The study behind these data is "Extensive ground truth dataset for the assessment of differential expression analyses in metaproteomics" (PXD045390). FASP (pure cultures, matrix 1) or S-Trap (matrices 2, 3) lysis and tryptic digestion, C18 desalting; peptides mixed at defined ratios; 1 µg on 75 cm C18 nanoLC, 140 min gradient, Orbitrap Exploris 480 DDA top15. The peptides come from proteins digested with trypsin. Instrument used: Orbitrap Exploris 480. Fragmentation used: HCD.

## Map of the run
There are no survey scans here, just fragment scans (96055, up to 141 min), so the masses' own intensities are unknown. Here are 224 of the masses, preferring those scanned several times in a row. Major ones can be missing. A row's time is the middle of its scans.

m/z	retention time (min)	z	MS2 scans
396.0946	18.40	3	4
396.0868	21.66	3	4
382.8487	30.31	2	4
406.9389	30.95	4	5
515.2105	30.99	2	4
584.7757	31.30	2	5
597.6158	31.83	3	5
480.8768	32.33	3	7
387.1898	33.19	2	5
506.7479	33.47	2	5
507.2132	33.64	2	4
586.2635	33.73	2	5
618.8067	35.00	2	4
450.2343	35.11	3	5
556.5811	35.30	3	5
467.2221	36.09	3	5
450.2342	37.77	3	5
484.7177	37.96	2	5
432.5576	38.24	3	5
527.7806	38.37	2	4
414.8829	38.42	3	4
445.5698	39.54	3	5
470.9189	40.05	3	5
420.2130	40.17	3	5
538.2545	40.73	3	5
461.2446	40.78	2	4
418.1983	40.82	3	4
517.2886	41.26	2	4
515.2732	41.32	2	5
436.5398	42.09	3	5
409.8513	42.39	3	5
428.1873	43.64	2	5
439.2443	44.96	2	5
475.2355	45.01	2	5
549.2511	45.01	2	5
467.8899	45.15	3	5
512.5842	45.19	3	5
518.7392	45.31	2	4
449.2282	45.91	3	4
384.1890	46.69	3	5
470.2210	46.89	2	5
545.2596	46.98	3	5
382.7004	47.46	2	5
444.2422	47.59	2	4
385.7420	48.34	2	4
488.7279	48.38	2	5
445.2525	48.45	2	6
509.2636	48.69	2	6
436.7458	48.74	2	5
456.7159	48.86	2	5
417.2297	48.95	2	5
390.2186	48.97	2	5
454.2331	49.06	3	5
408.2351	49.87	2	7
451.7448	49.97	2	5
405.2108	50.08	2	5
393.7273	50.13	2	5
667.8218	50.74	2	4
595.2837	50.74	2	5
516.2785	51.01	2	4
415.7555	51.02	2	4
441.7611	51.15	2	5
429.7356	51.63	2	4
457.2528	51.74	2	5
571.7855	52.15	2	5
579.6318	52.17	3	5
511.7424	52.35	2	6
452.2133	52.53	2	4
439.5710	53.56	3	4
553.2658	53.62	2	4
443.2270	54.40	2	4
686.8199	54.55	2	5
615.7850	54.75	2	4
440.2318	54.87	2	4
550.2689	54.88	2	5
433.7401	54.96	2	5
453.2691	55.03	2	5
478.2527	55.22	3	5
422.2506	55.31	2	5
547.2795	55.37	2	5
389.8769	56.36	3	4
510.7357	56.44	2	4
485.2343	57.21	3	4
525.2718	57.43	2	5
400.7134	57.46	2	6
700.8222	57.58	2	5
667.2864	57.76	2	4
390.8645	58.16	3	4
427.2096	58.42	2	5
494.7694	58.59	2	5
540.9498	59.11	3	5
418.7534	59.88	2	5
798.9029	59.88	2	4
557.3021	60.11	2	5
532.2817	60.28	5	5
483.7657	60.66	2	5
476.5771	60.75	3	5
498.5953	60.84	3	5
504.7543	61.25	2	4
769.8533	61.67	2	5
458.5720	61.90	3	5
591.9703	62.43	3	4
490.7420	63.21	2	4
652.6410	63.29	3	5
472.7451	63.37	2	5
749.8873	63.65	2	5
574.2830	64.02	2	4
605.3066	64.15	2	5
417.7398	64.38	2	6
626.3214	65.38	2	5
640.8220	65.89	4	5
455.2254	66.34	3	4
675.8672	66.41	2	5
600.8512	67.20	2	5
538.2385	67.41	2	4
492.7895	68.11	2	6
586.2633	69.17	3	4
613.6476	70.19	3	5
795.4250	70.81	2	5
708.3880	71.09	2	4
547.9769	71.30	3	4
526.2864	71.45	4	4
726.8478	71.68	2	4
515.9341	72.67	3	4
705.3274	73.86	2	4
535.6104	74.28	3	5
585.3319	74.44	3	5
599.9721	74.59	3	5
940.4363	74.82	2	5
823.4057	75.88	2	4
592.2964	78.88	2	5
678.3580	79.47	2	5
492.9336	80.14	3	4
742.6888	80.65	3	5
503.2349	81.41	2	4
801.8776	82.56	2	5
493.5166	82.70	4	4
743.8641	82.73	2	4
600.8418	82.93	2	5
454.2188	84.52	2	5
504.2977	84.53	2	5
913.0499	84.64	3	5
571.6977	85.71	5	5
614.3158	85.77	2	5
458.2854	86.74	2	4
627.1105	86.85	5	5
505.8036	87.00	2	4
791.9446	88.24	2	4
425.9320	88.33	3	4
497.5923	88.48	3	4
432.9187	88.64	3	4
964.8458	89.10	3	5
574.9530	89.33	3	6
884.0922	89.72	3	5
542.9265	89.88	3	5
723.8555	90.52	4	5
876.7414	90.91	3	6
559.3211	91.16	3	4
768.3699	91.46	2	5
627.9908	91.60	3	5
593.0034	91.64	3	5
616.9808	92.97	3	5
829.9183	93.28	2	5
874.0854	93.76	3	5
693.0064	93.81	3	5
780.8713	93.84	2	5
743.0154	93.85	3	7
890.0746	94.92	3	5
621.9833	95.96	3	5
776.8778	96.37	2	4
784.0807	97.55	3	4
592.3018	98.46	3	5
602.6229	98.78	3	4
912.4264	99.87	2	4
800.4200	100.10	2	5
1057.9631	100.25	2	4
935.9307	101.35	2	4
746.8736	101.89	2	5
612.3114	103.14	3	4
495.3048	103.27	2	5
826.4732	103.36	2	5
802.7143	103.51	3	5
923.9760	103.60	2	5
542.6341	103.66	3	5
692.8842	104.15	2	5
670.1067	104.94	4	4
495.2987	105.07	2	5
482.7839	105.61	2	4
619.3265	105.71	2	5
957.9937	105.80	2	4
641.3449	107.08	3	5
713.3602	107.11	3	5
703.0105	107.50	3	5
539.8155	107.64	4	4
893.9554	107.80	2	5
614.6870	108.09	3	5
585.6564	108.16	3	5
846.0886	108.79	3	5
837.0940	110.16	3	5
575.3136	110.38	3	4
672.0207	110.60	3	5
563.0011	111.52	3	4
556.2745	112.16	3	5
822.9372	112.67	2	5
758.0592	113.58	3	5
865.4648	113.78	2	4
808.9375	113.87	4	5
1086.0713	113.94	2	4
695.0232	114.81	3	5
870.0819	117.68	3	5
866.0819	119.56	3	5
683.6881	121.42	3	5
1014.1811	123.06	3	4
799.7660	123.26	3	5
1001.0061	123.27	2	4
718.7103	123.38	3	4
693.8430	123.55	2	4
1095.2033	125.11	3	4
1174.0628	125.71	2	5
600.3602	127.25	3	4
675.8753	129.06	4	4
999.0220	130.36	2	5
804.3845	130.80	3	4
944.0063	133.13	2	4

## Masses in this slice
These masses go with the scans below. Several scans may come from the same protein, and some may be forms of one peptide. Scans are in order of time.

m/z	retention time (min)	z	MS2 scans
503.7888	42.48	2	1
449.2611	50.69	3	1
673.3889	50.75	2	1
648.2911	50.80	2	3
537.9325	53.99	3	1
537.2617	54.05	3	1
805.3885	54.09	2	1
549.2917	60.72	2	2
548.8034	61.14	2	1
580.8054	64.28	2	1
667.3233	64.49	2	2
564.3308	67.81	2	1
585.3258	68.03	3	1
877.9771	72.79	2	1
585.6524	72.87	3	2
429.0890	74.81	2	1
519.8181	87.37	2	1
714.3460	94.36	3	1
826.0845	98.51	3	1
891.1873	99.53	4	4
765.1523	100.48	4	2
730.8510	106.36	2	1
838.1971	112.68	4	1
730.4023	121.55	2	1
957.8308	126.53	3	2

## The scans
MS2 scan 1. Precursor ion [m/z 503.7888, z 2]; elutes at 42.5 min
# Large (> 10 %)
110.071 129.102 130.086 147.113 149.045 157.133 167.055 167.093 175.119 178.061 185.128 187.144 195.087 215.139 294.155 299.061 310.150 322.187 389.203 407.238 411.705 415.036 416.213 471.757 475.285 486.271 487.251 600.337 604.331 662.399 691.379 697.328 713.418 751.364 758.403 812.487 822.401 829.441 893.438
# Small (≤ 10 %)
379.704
What each peak is: 110.071 (immonium H); 129.102 (y1-H2O); 130.086 (y1-NH3); 147.113 (y1); 167.093 (a2); 195.087 (b2); 294.155 (b3); 407.238 (b4); 416.213 (y4); 487.251 (y5); 600.337 (y6); 713.418 (y7); 812.487 (y8)
Sequences that fit:
#1 GHVLIAPGDK (99%)
Likely interfering peptide: IAAM(+15.99)ESAGIK (2+), giving 185.128 (b2); 475.285 (y5); 604.331 (y6); 751.364 (y7); 822.401 (y8); 893.438 (y9)

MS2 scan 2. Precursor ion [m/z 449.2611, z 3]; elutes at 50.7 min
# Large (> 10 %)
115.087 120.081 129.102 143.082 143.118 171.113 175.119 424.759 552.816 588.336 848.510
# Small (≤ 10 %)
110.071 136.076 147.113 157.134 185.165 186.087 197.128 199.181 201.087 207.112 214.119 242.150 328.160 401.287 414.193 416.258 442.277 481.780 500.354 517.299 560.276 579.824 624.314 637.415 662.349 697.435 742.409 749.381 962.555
What each peak is: 110.071 (immonium H); 115.087 (int AA-CO); 143.082 (int AA); 143.118 (a2); 171.113 (b2); 175.119 (y1); 186.087 (int AN); 214.119 (int AAA); 242.150 (b3); 328.160 (int AAAN); 401.287 (y3); 424.759 (y7²⁺); 481.780 (y8²⁺); 500.354 (y4); 517.299 (y9²⁺); 552.816 (y10²⁺); 579.824 (y11-NH3²⁺); 588.336 (y11²⁺); 637.415 (y5); 848.510 (y7); 962.555 (y8)
Sequences that fit:
#1 AVAAANPNHVILR (99%)

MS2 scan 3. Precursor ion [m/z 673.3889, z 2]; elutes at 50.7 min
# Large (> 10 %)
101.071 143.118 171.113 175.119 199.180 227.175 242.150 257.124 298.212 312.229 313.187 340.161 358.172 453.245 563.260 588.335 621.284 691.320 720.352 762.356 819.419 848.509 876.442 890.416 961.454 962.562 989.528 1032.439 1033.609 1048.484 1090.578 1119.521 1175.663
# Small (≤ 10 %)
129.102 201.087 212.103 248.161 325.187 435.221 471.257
Same neutral mass as scan 2, at another charge and at about the same time. The peaks in common include scan 2's b2, b3, y1, y7, y8 and y11²⁺.
What each peak is: 143.118 (a2); 171.113 (b2); 175.119 (y1); 242.150 (b3); 313.187 (b4); 588.335 (y11²⁺); 848.509 (y7); 962.562 (y8); 1175.663 (y11)
Sequences that fit:
#1 AVAAANPNHVILR (99%)
Likely interfering peptide: AGQTLGVVGESGSGK (2+), giving 257.124 (b3); 358.172 (b4); 435.221 (y5); 471.257 (b5); 621.284 (y7); 720.352 (y8); 819.419 (y9); 876.442 (y10); 989.528 (y11); 1090.578 (y12)

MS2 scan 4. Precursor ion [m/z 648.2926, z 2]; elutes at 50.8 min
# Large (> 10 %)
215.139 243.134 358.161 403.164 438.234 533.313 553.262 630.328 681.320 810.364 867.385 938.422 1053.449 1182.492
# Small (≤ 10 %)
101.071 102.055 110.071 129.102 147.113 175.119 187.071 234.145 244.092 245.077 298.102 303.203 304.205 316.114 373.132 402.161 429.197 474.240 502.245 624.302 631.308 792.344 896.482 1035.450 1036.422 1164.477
What each peak is: 102.055 (immonium E); 129.102 (y1-H2O); 147.113 (y1); 187.071 (int DA); 215.139 (a2); 234.145 (y2); 243.134 (b2); 244.092 (int DAG); 245.077 (int ED); 298.102 (int EDA-H2O); 316.114 (int EDA); 358.161 (b3); 429.197 (b4); 438.234 (y4); 553.262 (y5); 624.302 (y6); 681.320 (y7); 810.364 (y8); 867.385 (y9); 938.422 (y10); 1036.422 (y11-NH3); 1053.449 (y11); 1164.477 (y12-H2O); 1182.492 (y12)
Sequences that fit:
#1 IEDAGEGADGFSK (99%)

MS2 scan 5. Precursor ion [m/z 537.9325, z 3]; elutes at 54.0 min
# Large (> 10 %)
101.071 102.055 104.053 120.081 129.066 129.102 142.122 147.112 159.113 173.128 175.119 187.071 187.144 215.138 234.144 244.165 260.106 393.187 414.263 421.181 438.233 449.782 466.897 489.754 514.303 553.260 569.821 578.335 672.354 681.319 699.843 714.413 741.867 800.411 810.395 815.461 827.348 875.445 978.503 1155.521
What each peak is: 102.055 (immonium E); 120.081 (immonium F); 129.102 (y1-H2O); 147.112 (y1); 159.113 (a2); 234.144 (y2); 438.233 (y4); 553.260 (y5); 672.354 (b6); 681.319 (y7); 800.411 (b8); 1155.521 (b12-NH3)
Sequences that fit:
#1 SVKIEDAGEGADGFSK with an M+2 precursor (90%)

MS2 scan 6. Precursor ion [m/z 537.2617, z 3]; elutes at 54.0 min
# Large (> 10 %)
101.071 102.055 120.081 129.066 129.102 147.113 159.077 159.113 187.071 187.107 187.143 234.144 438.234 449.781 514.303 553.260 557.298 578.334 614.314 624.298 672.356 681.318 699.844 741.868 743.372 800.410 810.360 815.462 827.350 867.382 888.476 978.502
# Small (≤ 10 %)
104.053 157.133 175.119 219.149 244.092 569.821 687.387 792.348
Relative to scan 4, the neutral mass is about 314.19 Da heavier. Shared peaks include that scan's y1, y2, y4, y5, y6, y7, y8 and y9. Moved by the same mass: that scan's b3 to 672.356 (b6 here).
What each peak is: 101.071 (int AG-CO); 102.055 (immonium E); 120.081 (immonium F); 129.066 (int AG); 129.102 (y1-H2O); 147.113 (y1); 159.077 (int DA-CO); 159.113 (a2); 187.071 (int DA); 187.107 (b2); 234.144 (y2); 244.092 (int DAG); 438.234 (y4); 553.260 (y5); 624.298 (y6); 672.356 (b6); 681.318 (y7); 792.348 (y8-H2O); 800.410 (b8); 810.360 (y8); 867.382 (y9)
Sequences that fit:
#1 SVKIEDAGEGADGFSK (99%)

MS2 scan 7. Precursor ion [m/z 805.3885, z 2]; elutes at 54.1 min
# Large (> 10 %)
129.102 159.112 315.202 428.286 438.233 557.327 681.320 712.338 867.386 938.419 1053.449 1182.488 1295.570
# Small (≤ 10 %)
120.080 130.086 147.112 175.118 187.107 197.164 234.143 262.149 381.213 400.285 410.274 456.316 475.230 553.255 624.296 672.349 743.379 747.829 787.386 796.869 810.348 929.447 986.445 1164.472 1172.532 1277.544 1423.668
Same neutral mass as scan 6, in a different charge state and at about the same time. Recurring here: scan 6's y1, y2, y4, y5, y6, y7, y8 and y9.
What each peak is: 120.080 (immonium F); 129.102 (y1-H2O); 130.086 (y1-NH3); 147.112 (y1); 159.112 (a2); 187.107 (b2); 234.143 (y2); 315.202 (b3); 381.213 (y3); 410.274 (b4-H2O); 428.286 (b4); 438.233 (y4); 553.255 (y5); 557.327 (b5); 624.296 (y6); 672.349 (b6); 681.320 (y7); 712.338 (y14²⁺); 743.379 (b7); 796.869 (prec-NH3²⁺); 810.348 (y8); 867.386 (y9); 929.447 (b9); 938.419 (y10); 1053.449 (y11); 1164.472 (y12-H2O); 1172.532 (b12); 1182.488 (y12); 1277.544 (y13-H2O); 1295.570 (y13); 1423.668 (y14)
Sequences that fit:
#1 SVKIEDAGEGADGFSK (99%)

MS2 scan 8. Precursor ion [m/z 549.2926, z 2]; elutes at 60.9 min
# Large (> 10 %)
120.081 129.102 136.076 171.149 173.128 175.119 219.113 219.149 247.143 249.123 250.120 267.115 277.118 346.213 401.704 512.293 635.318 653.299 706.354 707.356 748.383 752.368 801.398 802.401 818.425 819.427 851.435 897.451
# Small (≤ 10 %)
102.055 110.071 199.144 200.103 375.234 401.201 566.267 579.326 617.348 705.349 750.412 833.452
What each peak is: 120.081 (immonium F); 136.076 (immonium Y); 171.149 (int VV-CO); 175.119 (y1); 199.144 (int VV); 219.149 (a2); 247.143 (b2); 346.213 (b3); 566.267 (y4); 653.299 (y5); 752.368 (y6); 851.435 (y7)
Sequences that fit:
#1 FVVVSNNYR (99%)

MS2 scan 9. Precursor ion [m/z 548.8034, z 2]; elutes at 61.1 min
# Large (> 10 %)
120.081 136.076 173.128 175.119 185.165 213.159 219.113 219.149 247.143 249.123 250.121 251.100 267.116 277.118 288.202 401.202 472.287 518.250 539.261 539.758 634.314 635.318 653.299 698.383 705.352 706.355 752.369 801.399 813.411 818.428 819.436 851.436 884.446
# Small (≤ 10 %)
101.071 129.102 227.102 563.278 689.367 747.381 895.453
What each peak is: 175.119 (y1); 185.165 (a2); 213.159 (b2); 288.202 (y2); 472.287 (y4); 698.383 (y6); 813.411 (y7); 884.446 (y8)
Sequences that fit:
#1 IVADPEPSLR (99%)

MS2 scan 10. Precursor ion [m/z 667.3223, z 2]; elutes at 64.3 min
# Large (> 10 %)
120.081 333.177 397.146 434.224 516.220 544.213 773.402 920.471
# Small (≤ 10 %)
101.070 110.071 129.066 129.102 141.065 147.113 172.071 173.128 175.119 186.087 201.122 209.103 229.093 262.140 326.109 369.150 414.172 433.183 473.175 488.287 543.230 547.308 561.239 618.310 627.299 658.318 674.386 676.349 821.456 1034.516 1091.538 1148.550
What each peak is: 101.070 (a2); 120.081 (immonium F); 129.066 (b2); 129.102 (y1-H2O); 147.113 (y1); 172.071 (int GN); 186.087 (b3); 229.093 (int GGN); 262.140 (y2); 333.177 (y3); 397.146 (b6-NH3); 414.172 (b6); 434.224 (y4); 543.230 (b7-H2O); 544.213 (b7-NH3); 547.308 (y5); 561.239 (b7); 627.299 (int PEITAD); 658.318 (prec-H2O²⁺); 676.349 (y6); 773.402 (y7); 920.471 (y8); 1034.516 (y9); 1091.538 (y10); 1148.550 (y11)
Sequences that fit:
#1 AGGGGNFPEITADK (99%)

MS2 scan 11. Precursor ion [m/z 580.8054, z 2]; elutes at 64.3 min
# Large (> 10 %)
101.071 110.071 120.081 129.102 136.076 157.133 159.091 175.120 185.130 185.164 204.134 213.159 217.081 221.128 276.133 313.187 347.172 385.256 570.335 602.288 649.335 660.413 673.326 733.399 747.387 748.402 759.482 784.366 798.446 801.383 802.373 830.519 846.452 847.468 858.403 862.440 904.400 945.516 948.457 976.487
What each peak is: 101.071 (immonium Q); 120.081 (immonium F); 175.120 (y1); 185.164 (a2); 213.159 (b2); 217.081 (int DT); 276.133 (int FQ); 347.172 (int FQA); 602.288 (y5); 673.326 (y6); 801.383 (y7); 948.457 (y8)
Sequences that fit:
#1 VIFQAPDTNR (99%)
Likely interfering peptide: WNEYNAPLR (2+), giving 385.256 (y3); 570.335 (y5); 733.399 (y6); 862.440 (y7); 976.487 (y8)

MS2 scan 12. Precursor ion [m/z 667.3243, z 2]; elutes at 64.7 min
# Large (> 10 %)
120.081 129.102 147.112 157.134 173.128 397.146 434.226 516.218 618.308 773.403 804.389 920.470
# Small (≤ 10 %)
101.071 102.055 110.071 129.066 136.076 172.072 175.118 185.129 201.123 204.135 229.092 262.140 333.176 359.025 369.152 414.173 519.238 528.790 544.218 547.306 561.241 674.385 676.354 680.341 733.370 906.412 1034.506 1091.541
Same precursor as scan 10 and at about the same time. Shared peaks include scan 10's y3, y4, y5, y6, y7, y8, y9 and y10.
What each peak is: 101.071 (a2); 102.055 (immonium E); 120.081 (immonium F); 129.066 (b2); 129.102 (y1-H2O); 147.112 (y1); 172.072 (int GN); 229.092 (int GGN); 262.140 (y2); 333.176 (y3); 397.146 (b6-NH3); 414.173 (b6); 434.226 (y4); 544.218 (b7-NH3); 547.306 (y5); 561.241 (b7); 676.354 (y6); 773.403 (y7); 920.470 (y8); 1034.506 (y9); 1091.541 (y10)
Sequences that fit:
#1 AGGGGNFPEITADK (99%)

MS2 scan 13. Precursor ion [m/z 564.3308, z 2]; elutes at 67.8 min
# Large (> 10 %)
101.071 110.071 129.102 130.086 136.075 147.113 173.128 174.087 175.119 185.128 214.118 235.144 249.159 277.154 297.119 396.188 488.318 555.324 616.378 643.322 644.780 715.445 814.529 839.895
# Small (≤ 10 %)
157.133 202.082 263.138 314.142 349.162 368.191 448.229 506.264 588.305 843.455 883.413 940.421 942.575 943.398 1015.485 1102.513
What each peak is: 101.071 (a1); 175.119 (y1); 297.119 (b3-NH3); 314.142 (b3); 396.188 (b4-NH3); 488.318 (y4); 555.324 (prec-H2O²⁺); 616.378 (y5); 715.445 (y6); 942.575 (y8)
Sequences that fit:
#1 QGQVVQSLLR (99%)
Likely interfering peptide: IYVNSPGGHVESGDSIHDMIK (4+), giving 147.113 (y1); 277.154 (b2); 506.264 (y4); 643.322 (y5); 1015.485 (y9); 1102.513 (y10)

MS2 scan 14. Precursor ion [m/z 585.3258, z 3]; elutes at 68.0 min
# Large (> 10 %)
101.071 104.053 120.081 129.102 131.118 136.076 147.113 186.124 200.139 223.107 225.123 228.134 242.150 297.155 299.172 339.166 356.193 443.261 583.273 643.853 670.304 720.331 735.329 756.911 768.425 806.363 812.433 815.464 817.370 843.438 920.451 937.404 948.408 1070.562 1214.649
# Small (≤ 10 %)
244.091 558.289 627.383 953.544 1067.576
What each peak is: 101.071 (immonium Q); 120.081 (immonium F); 129.102 (y1-H2O); 147.113 (y1); 186.124 (int GK); 200.139 (int NL-CO); 225.123 (b2-NH3); 228.134 (int NL); 242.150 (b2); 297.155 (int PAQ); 299.172 (int NLA); 339.166 (b3-NH3); 356.193 (b3); 443.261 (y4); 558.289 (y5); 756.911 (y14²⁺); 768.425 (y7); 812.433 (y15-NH3²⁺); 953.544 (y9); 1067.576 (y10); 1214.649 (y11)
Sequences that fit:
#1 IQNLAFNGKPIDPAQK (99%)

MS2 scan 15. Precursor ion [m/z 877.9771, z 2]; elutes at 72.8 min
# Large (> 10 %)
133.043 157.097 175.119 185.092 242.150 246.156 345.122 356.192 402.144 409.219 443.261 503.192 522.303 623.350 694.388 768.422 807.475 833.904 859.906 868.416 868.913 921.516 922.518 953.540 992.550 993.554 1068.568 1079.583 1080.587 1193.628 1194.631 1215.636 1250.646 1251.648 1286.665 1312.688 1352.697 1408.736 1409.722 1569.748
What each peak is: 242.150 (b2); 356.192 (b3); 443.261 (y4); 522.303 (b5-H2O); 768.422 (y7); 953.540 (y9); 1068.568 (y10); 1215.636 (y11); 1286.665 (y12); 1312.688 (b12)
Sequences that fit:
#1 IQNLAFDGKPIDPAQK (99%)
Likely interfering peptide: SPC(+57.02)GTGNSANLATLYAR (2+), giving 175.119 (y1); 185.092 (b2); 246.156 (y2); 345.122 (b3); 402.144 (b4); 409.219 (y3); 503.192 (b5); 623.350 (y5); 694.388 (y6); 807.475 (y7); 921.516 (y8); 992.550 (y9); 1079.583 (y10); 1193.628 (y11); 1250.646 (y12)

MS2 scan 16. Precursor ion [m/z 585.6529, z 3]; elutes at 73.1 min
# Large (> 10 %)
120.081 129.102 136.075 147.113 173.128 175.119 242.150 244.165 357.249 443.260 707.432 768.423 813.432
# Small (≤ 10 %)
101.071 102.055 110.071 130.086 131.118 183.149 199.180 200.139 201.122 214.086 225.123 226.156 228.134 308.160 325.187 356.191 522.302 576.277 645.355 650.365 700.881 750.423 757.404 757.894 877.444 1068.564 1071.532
Same neutral mass as scan 15, in a different charge state and at about the same time. The peaks in common include scan 15's b2, b3, y4, y7 and y10.
What each peak is: 101.071 (immonium Q); 120.081 (immonium F); 129.102 (y1-H2O); 130.086 (y1-NH3); 147.113 (y1); 225.123 (b2-NH3); 242.150 (b2); 356.191 (b3); 443.260 (y4); 522.302 (b5-H2O); 757.404 (y14²⁺); 768.423 (y7); 1068.564 (y10)
Sequences that fit:
#1 IQNLAFDGKPIDPAQK (90%)

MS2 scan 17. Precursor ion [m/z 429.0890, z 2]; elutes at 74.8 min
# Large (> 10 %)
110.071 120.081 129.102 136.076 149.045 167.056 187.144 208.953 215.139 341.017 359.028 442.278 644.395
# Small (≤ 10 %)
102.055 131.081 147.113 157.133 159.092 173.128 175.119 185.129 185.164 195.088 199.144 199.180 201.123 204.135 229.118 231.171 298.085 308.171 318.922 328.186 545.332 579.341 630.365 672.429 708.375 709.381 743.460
What each peak is: none made
Sequences that fit: unidentified

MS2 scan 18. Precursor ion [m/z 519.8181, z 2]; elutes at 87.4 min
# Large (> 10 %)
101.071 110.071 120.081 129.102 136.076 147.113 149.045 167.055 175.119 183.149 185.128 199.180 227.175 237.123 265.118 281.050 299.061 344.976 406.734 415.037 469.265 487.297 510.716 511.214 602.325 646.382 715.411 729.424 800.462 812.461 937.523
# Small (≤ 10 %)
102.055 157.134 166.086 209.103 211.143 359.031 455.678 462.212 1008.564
What each peak is: 101.071 (immonium Q); 175.119 (y1); 199.180 (a2); 227.175 (b2); 406.734 (y7²⁺); 487.297 (y4); 602.325 (y5); 715.411 (y6); 812.461 (y7)
Sequences that fit:
#1 ILPLDQIAR (99%)

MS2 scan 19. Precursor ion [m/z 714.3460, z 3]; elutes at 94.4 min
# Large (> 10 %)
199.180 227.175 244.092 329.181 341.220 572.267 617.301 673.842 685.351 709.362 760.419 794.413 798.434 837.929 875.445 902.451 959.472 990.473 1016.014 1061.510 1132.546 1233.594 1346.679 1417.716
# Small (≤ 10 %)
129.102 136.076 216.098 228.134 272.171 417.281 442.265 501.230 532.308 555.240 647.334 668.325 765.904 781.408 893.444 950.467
What each peak is: none made
Sequences that fit: unknown

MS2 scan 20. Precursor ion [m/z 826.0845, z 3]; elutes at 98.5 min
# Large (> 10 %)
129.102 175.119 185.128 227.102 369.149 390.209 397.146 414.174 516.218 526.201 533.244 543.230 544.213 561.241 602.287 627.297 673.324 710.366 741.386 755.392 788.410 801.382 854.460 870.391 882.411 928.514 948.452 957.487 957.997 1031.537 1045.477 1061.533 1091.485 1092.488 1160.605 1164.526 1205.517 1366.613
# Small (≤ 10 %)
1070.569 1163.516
What each peak is: 175.119 (y1); 227.102 (int PE); 390.209 (y3); 397.146 (b6-NH3); 414.174 (b6); 533.244 (a7); 543.230 (b7-H2O); 544.213 (b7-NH3); 561.241 (b7); 602.287 (y5); 627.297 (int PEITAD); 673.324 (y6); 755.392 (b16-H2O²⁺); 788.410 (y14²⁺); 801.382 (y7); 882.411 (b10-H2O); 948.452 (y8); 957.997 (y17²⁺); 1031.537 (y18²⁺); 1061.533 (y9); 1160.605 (y10)
Sequences that fit:
#1 AGGGGNFPEITADKVIFQAPDTNR with an M+1 precursor (90%)

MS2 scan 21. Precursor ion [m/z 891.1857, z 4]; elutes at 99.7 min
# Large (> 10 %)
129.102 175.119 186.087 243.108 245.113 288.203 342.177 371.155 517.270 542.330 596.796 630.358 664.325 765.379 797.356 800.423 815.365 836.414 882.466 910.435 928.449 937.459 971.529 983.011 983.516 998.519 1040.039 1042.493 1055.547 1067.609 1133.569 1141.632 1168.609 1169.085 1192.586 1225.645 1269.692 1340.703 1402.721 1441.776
What each peak is: 129.102 (y1-H2O); 371.155 (int PSAD); 517.270 (y5); 596.796 (y12²⁺); 664.325 (y6); 765.379 (y7); 797.356 (b7-H2O); 815.365 (b7); 836.414 (y8); 910.435 (b8-H2O); 928.449 (b8); 937.459 (y9); 983.011 (y18²⁺); 983.516 (y18²⁺ iso1); 1040.039 (y19²⁺); 1042.493 (b9); 1133.569 (y32³⁺); 1192.586 (y12); 1402.721 (y14)
Sequences that fit:
#1 YIHDQGTINPSADANWTFKPLPGTTATFESGPK (90%)
Likely interfering peptide: NAGVTAQGLNQVINDIR (2+), giving 175.119 (y1); 186.087 (b2); 243.108 (b3); 288.203 (y2); 342.177 (b4); 630.358 (y5); 971.529 (y8); 1141.632 (y10); 1269.692 (y11); 1441.776 (y13)

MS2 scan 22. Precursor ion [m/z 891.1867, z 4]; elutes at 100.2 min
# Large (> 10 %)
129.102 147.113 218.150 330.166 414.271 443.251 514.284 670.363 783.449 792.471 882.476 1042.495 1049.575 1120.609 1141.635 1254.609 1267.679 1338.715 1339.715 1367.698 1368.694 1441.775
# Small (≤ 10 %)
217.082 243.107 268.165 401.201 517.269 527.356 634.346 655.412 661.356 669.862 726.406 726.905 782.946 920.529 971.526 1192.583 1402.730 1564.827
The same precursor as scan 21 and at about the same time. Shared peaks include scan 21's b9, y12 and y14.
What each peak is: 129.102 (y1-H2O); 147.113 (y1); 1042.495 (b9); 1192.583 (y12); 1402.730 (y14)
Sequences that fit:
#1 YIHDQGTINPSADANWTFKPLPGTTATFESGPK (60%)
Likely interfering peptide: NAGVTAQGLNQVINDIR (2+), giving 243.107 (b3); 517.269 (y4); 971.526 (y8); 1141.635 (y10); 1441.775 (y13)

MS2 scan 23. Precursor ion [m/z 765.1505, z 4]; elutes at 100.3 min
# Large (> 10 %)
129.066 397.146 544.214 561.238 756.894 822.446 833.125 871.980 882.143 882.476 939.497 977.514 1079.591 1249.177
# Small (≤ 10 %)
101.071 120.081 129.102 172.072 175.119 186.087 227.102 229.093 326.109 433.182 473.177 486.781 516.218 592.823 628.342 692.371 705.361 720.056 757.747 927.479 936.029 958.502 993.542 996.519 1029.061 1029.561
Against scan 10, the neutral mass is about 1723.94 Da heavier. The peaks in common include that scan's b2, b3 and b7.
What each peak is: 101.071 (a2); 120.081 (immonium F); 129.066 (b2); 172.072 (int GN); 175.119 (y1); 186.087 (b3); 227.102 (int PE); 229.093 (int GGN); 397.146 (b6-NH3); 486.781 (y8²⁺); 544.214 (b7-NH3); 561.238 (b7); 592.823 (y10²⁺); 628.342 (y11²⁺); 692.371 (y12²⁺); 720.056 (y19³⁺); 756.894 (y13-H2O²⁺); 757.747 (y20³⁺); 822.446 (y14²⁺); 833.125 (y22³⁺); 871.980 (y15²⁺); 882.143 (y23³⁺); 882.476 (y23³⁺ iso1); 936.029 (y16²⁺); 993.542 (y17²⁺); 1029.061 (y18²⁺); 1029.561 (y18²⁺ iso1); 1079.591 (y19²⁺); 1249.177 (y22²⁺)
Sequences that fit:
#1 AGGGGNFPEITADKVIFQAPDTNRDVIVR (99%)

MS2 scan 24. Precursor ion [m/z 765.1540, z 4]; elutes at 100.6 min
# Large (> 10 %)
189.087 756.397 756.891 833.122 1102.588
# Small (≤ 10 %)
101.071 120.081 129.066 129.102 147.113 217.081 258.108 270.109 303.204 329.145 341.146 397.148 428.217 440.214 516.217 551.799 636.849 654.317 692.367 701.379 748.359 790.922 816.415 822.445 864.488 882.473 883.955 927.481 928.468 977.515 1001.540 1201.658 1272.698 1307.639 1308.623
Same precursor as scan 23 and at about the same time. Recurring here: that scan's b2, y12²⁺, y14²⁺ and y22³⁺.
What each peak is: 101.071 (a2); 120.081 (immonium F); 129.066 (b2); 189.087 (int DT-CO); 217.081 (int DT); 397.148 (b6-NH3); 692.367 (y12²⁺); 756.891 (y13-H2O²⁺); 822.445 (y14²⁺); 833.122 (y22³⁺); 928.468 (b19-H2O²⁺)
Sequences that fit:
#1 AGGGGNFPEITADKVIFQAPDTNRDVIVR (60%)

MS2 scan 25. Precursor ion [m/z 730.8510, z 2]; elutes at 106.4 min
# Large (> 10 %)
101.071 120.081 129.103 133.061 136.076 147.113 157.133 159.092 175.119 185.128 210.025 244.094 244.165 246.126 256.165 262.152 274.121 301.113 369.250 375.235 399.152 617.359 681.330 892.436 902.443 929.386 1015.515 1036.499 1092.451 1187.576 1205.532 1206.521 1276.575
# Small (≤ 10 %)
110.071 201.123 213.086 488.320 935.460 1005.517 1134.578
What each peak is: none made
Sequences that fit: none found

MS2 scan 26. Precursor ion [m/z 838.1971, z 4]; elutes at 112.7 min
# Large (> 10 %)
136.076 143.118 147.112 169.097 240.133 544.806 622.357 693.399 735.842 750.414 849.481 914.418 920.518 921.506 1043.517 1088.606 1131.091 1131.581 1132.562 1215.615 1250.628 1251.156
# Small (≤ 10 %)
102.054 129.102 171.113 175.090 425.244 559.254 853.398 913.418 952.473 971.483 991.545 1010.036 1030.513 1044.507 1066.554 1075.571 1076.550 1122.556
What each peak is: none made
Sequences that fit: not identified
Seems to contain ions of: AMENLLQKDPSINVIHTINEPAAVGAYQALK (4+), giving 147.112 (y1); 559.254 (b5); 622.357 (y5); 750.414 (y7); 849.481 (y8); 920.518 (y9); 1043.517 (b9); 1088.606 (y11)

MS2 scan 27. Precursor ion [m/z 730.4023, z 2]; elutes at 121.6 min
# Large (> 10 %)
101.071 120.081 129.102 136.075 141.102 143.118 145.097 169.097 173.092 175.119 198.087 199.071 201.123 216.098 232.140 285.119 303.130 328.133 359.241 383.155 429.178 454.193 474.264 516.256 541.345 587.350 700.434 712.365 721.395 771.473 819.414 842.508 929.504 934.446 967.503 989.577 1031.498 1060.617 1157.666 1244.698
What each peak is: 101.071 (a1); 120.081 (immonium F); 141.102 (int PA-CO); 169.097 (int PA); 175.119 (y1); 198.087 (b2-H2O); 199.071 (b2-NH3); 216.098 (b2); 285.119 (b3-H2O); 303.130 (b3); 359.241 (y3); 383.155 (b4-NH3); 454.193 (b5-NH3); 474.264 (y4); 587.350 (y5); 700.434 (y6); 721.395 (prec-H2O²⁺); 771.473 (y7); 842.508 (y8); 989.577 (y9); 1060.617 (y10); 1157.666 (y11); 1244.698 (y12)
Sequences that fit:
#1 QSSPAFAALLDALR (99%)

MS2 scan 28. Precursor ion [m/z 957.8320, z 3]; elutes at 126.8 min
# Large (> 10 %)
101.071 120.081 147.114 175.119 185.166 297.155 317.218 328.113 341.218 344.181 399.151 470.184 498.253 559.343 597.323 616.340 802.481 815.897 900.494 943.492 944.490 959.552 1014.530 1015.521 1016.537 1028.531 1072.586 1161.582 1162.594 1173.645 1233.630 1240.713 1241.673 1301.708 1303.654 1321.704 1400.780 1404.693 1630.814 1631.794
What each peak is: none made
Sequences that fit: none found

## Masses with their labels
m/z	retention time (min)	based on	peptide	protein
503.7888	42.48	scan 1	GHVLIAPGDK	cheB2
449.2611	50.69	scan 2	AVAAANPNHVILR	rfbD
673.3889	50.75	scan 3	AVAAANPNHVILR	rfbD
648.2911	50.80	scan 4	IEDAGEGADGFSK	cpdB
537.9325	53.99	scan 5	SVKIEDAGEGADGFSK with an M+2 precursor	cpdB
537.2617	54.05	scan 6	SVKIEDAGEGADGFSK	cpdB
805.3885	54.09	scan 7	SVKIEDAGEGADGFSK	cpdB
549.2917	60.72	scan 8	FVVVSNNYR	cpdB
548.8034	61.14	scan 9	IVADPEPSLR	rfbD
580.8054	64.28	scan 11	VIFQAPDTNR	cpdB
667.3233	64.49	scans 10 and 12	AGGGGNFPEITADK	cpdB
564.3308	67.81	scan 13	QGQVVQSLLR	rfbD
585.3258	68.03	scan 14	IQNLAFNGKPIDPAQK	cpdB
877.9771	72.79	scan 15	IQNLAFDGKPIDPAQK	cpdB (or a close relative)
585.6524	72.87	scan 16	IQNLAFDGKPIDPAQK	cpdB (or a close relative)
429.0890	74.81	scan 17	unlabelled	-
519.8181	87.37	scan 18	ILPLDQIAR	cheB2
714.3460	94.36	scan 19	unlabelled	-
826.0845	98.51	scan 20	AGGGGNFPEITADKVIFQAPDTNR with an M+1 precursor	cpdB
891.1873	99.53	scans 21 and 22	YIHDQGTINPSADANWTFKPLPGTTATFESGPK	cpdB
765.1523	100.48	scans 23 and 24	AGGGGNFPEITADKVIFQAPDTNRDVIVR	cpdB
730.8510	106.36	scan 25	unlabelled	-
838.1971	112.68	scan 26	unlabelled	-
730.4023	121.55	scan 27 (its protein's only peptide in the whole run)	QSSPAFAALLDALR	HTH-type transcriptional regulator TtuA (Q1M6K2) (rests on one peptide)
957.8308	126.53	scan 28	unlabelled	-

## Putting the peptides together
- Scans 1 and 18: 2 peptides of Protein-glutamate methylesterase/protein-glutamine glutaminase 2 (cheB2, Q1MC14, Rhizobium johnstonii). These scans cover residues 244-253 and 348-356 of its 365 residues.
- Scans 2, 3, 9 and 13: 3 peptides of dTDP-4-dehydrorhamnose reductase (rfbD, Q1MIU1, Rhizobium johnstonii). These scans cover residues 9-18, 135-147 and 200-209 of its 295 residues.
- Scans 4, 5, 6, 7, 8, 10, 11, 12, 14, 15, 16, 20, 21 and 23: 10 peptides of 2',3'-cyclic-nucleotide 2'-phosphodiesterase (cpdB, Q1MHV6, Rhizobium johnstonii). These scans cover residues 554-640 and 650-665 of its 670 residues. 1 of the peptides could also come from a close relative. Scans 22 and 24 may belong here too.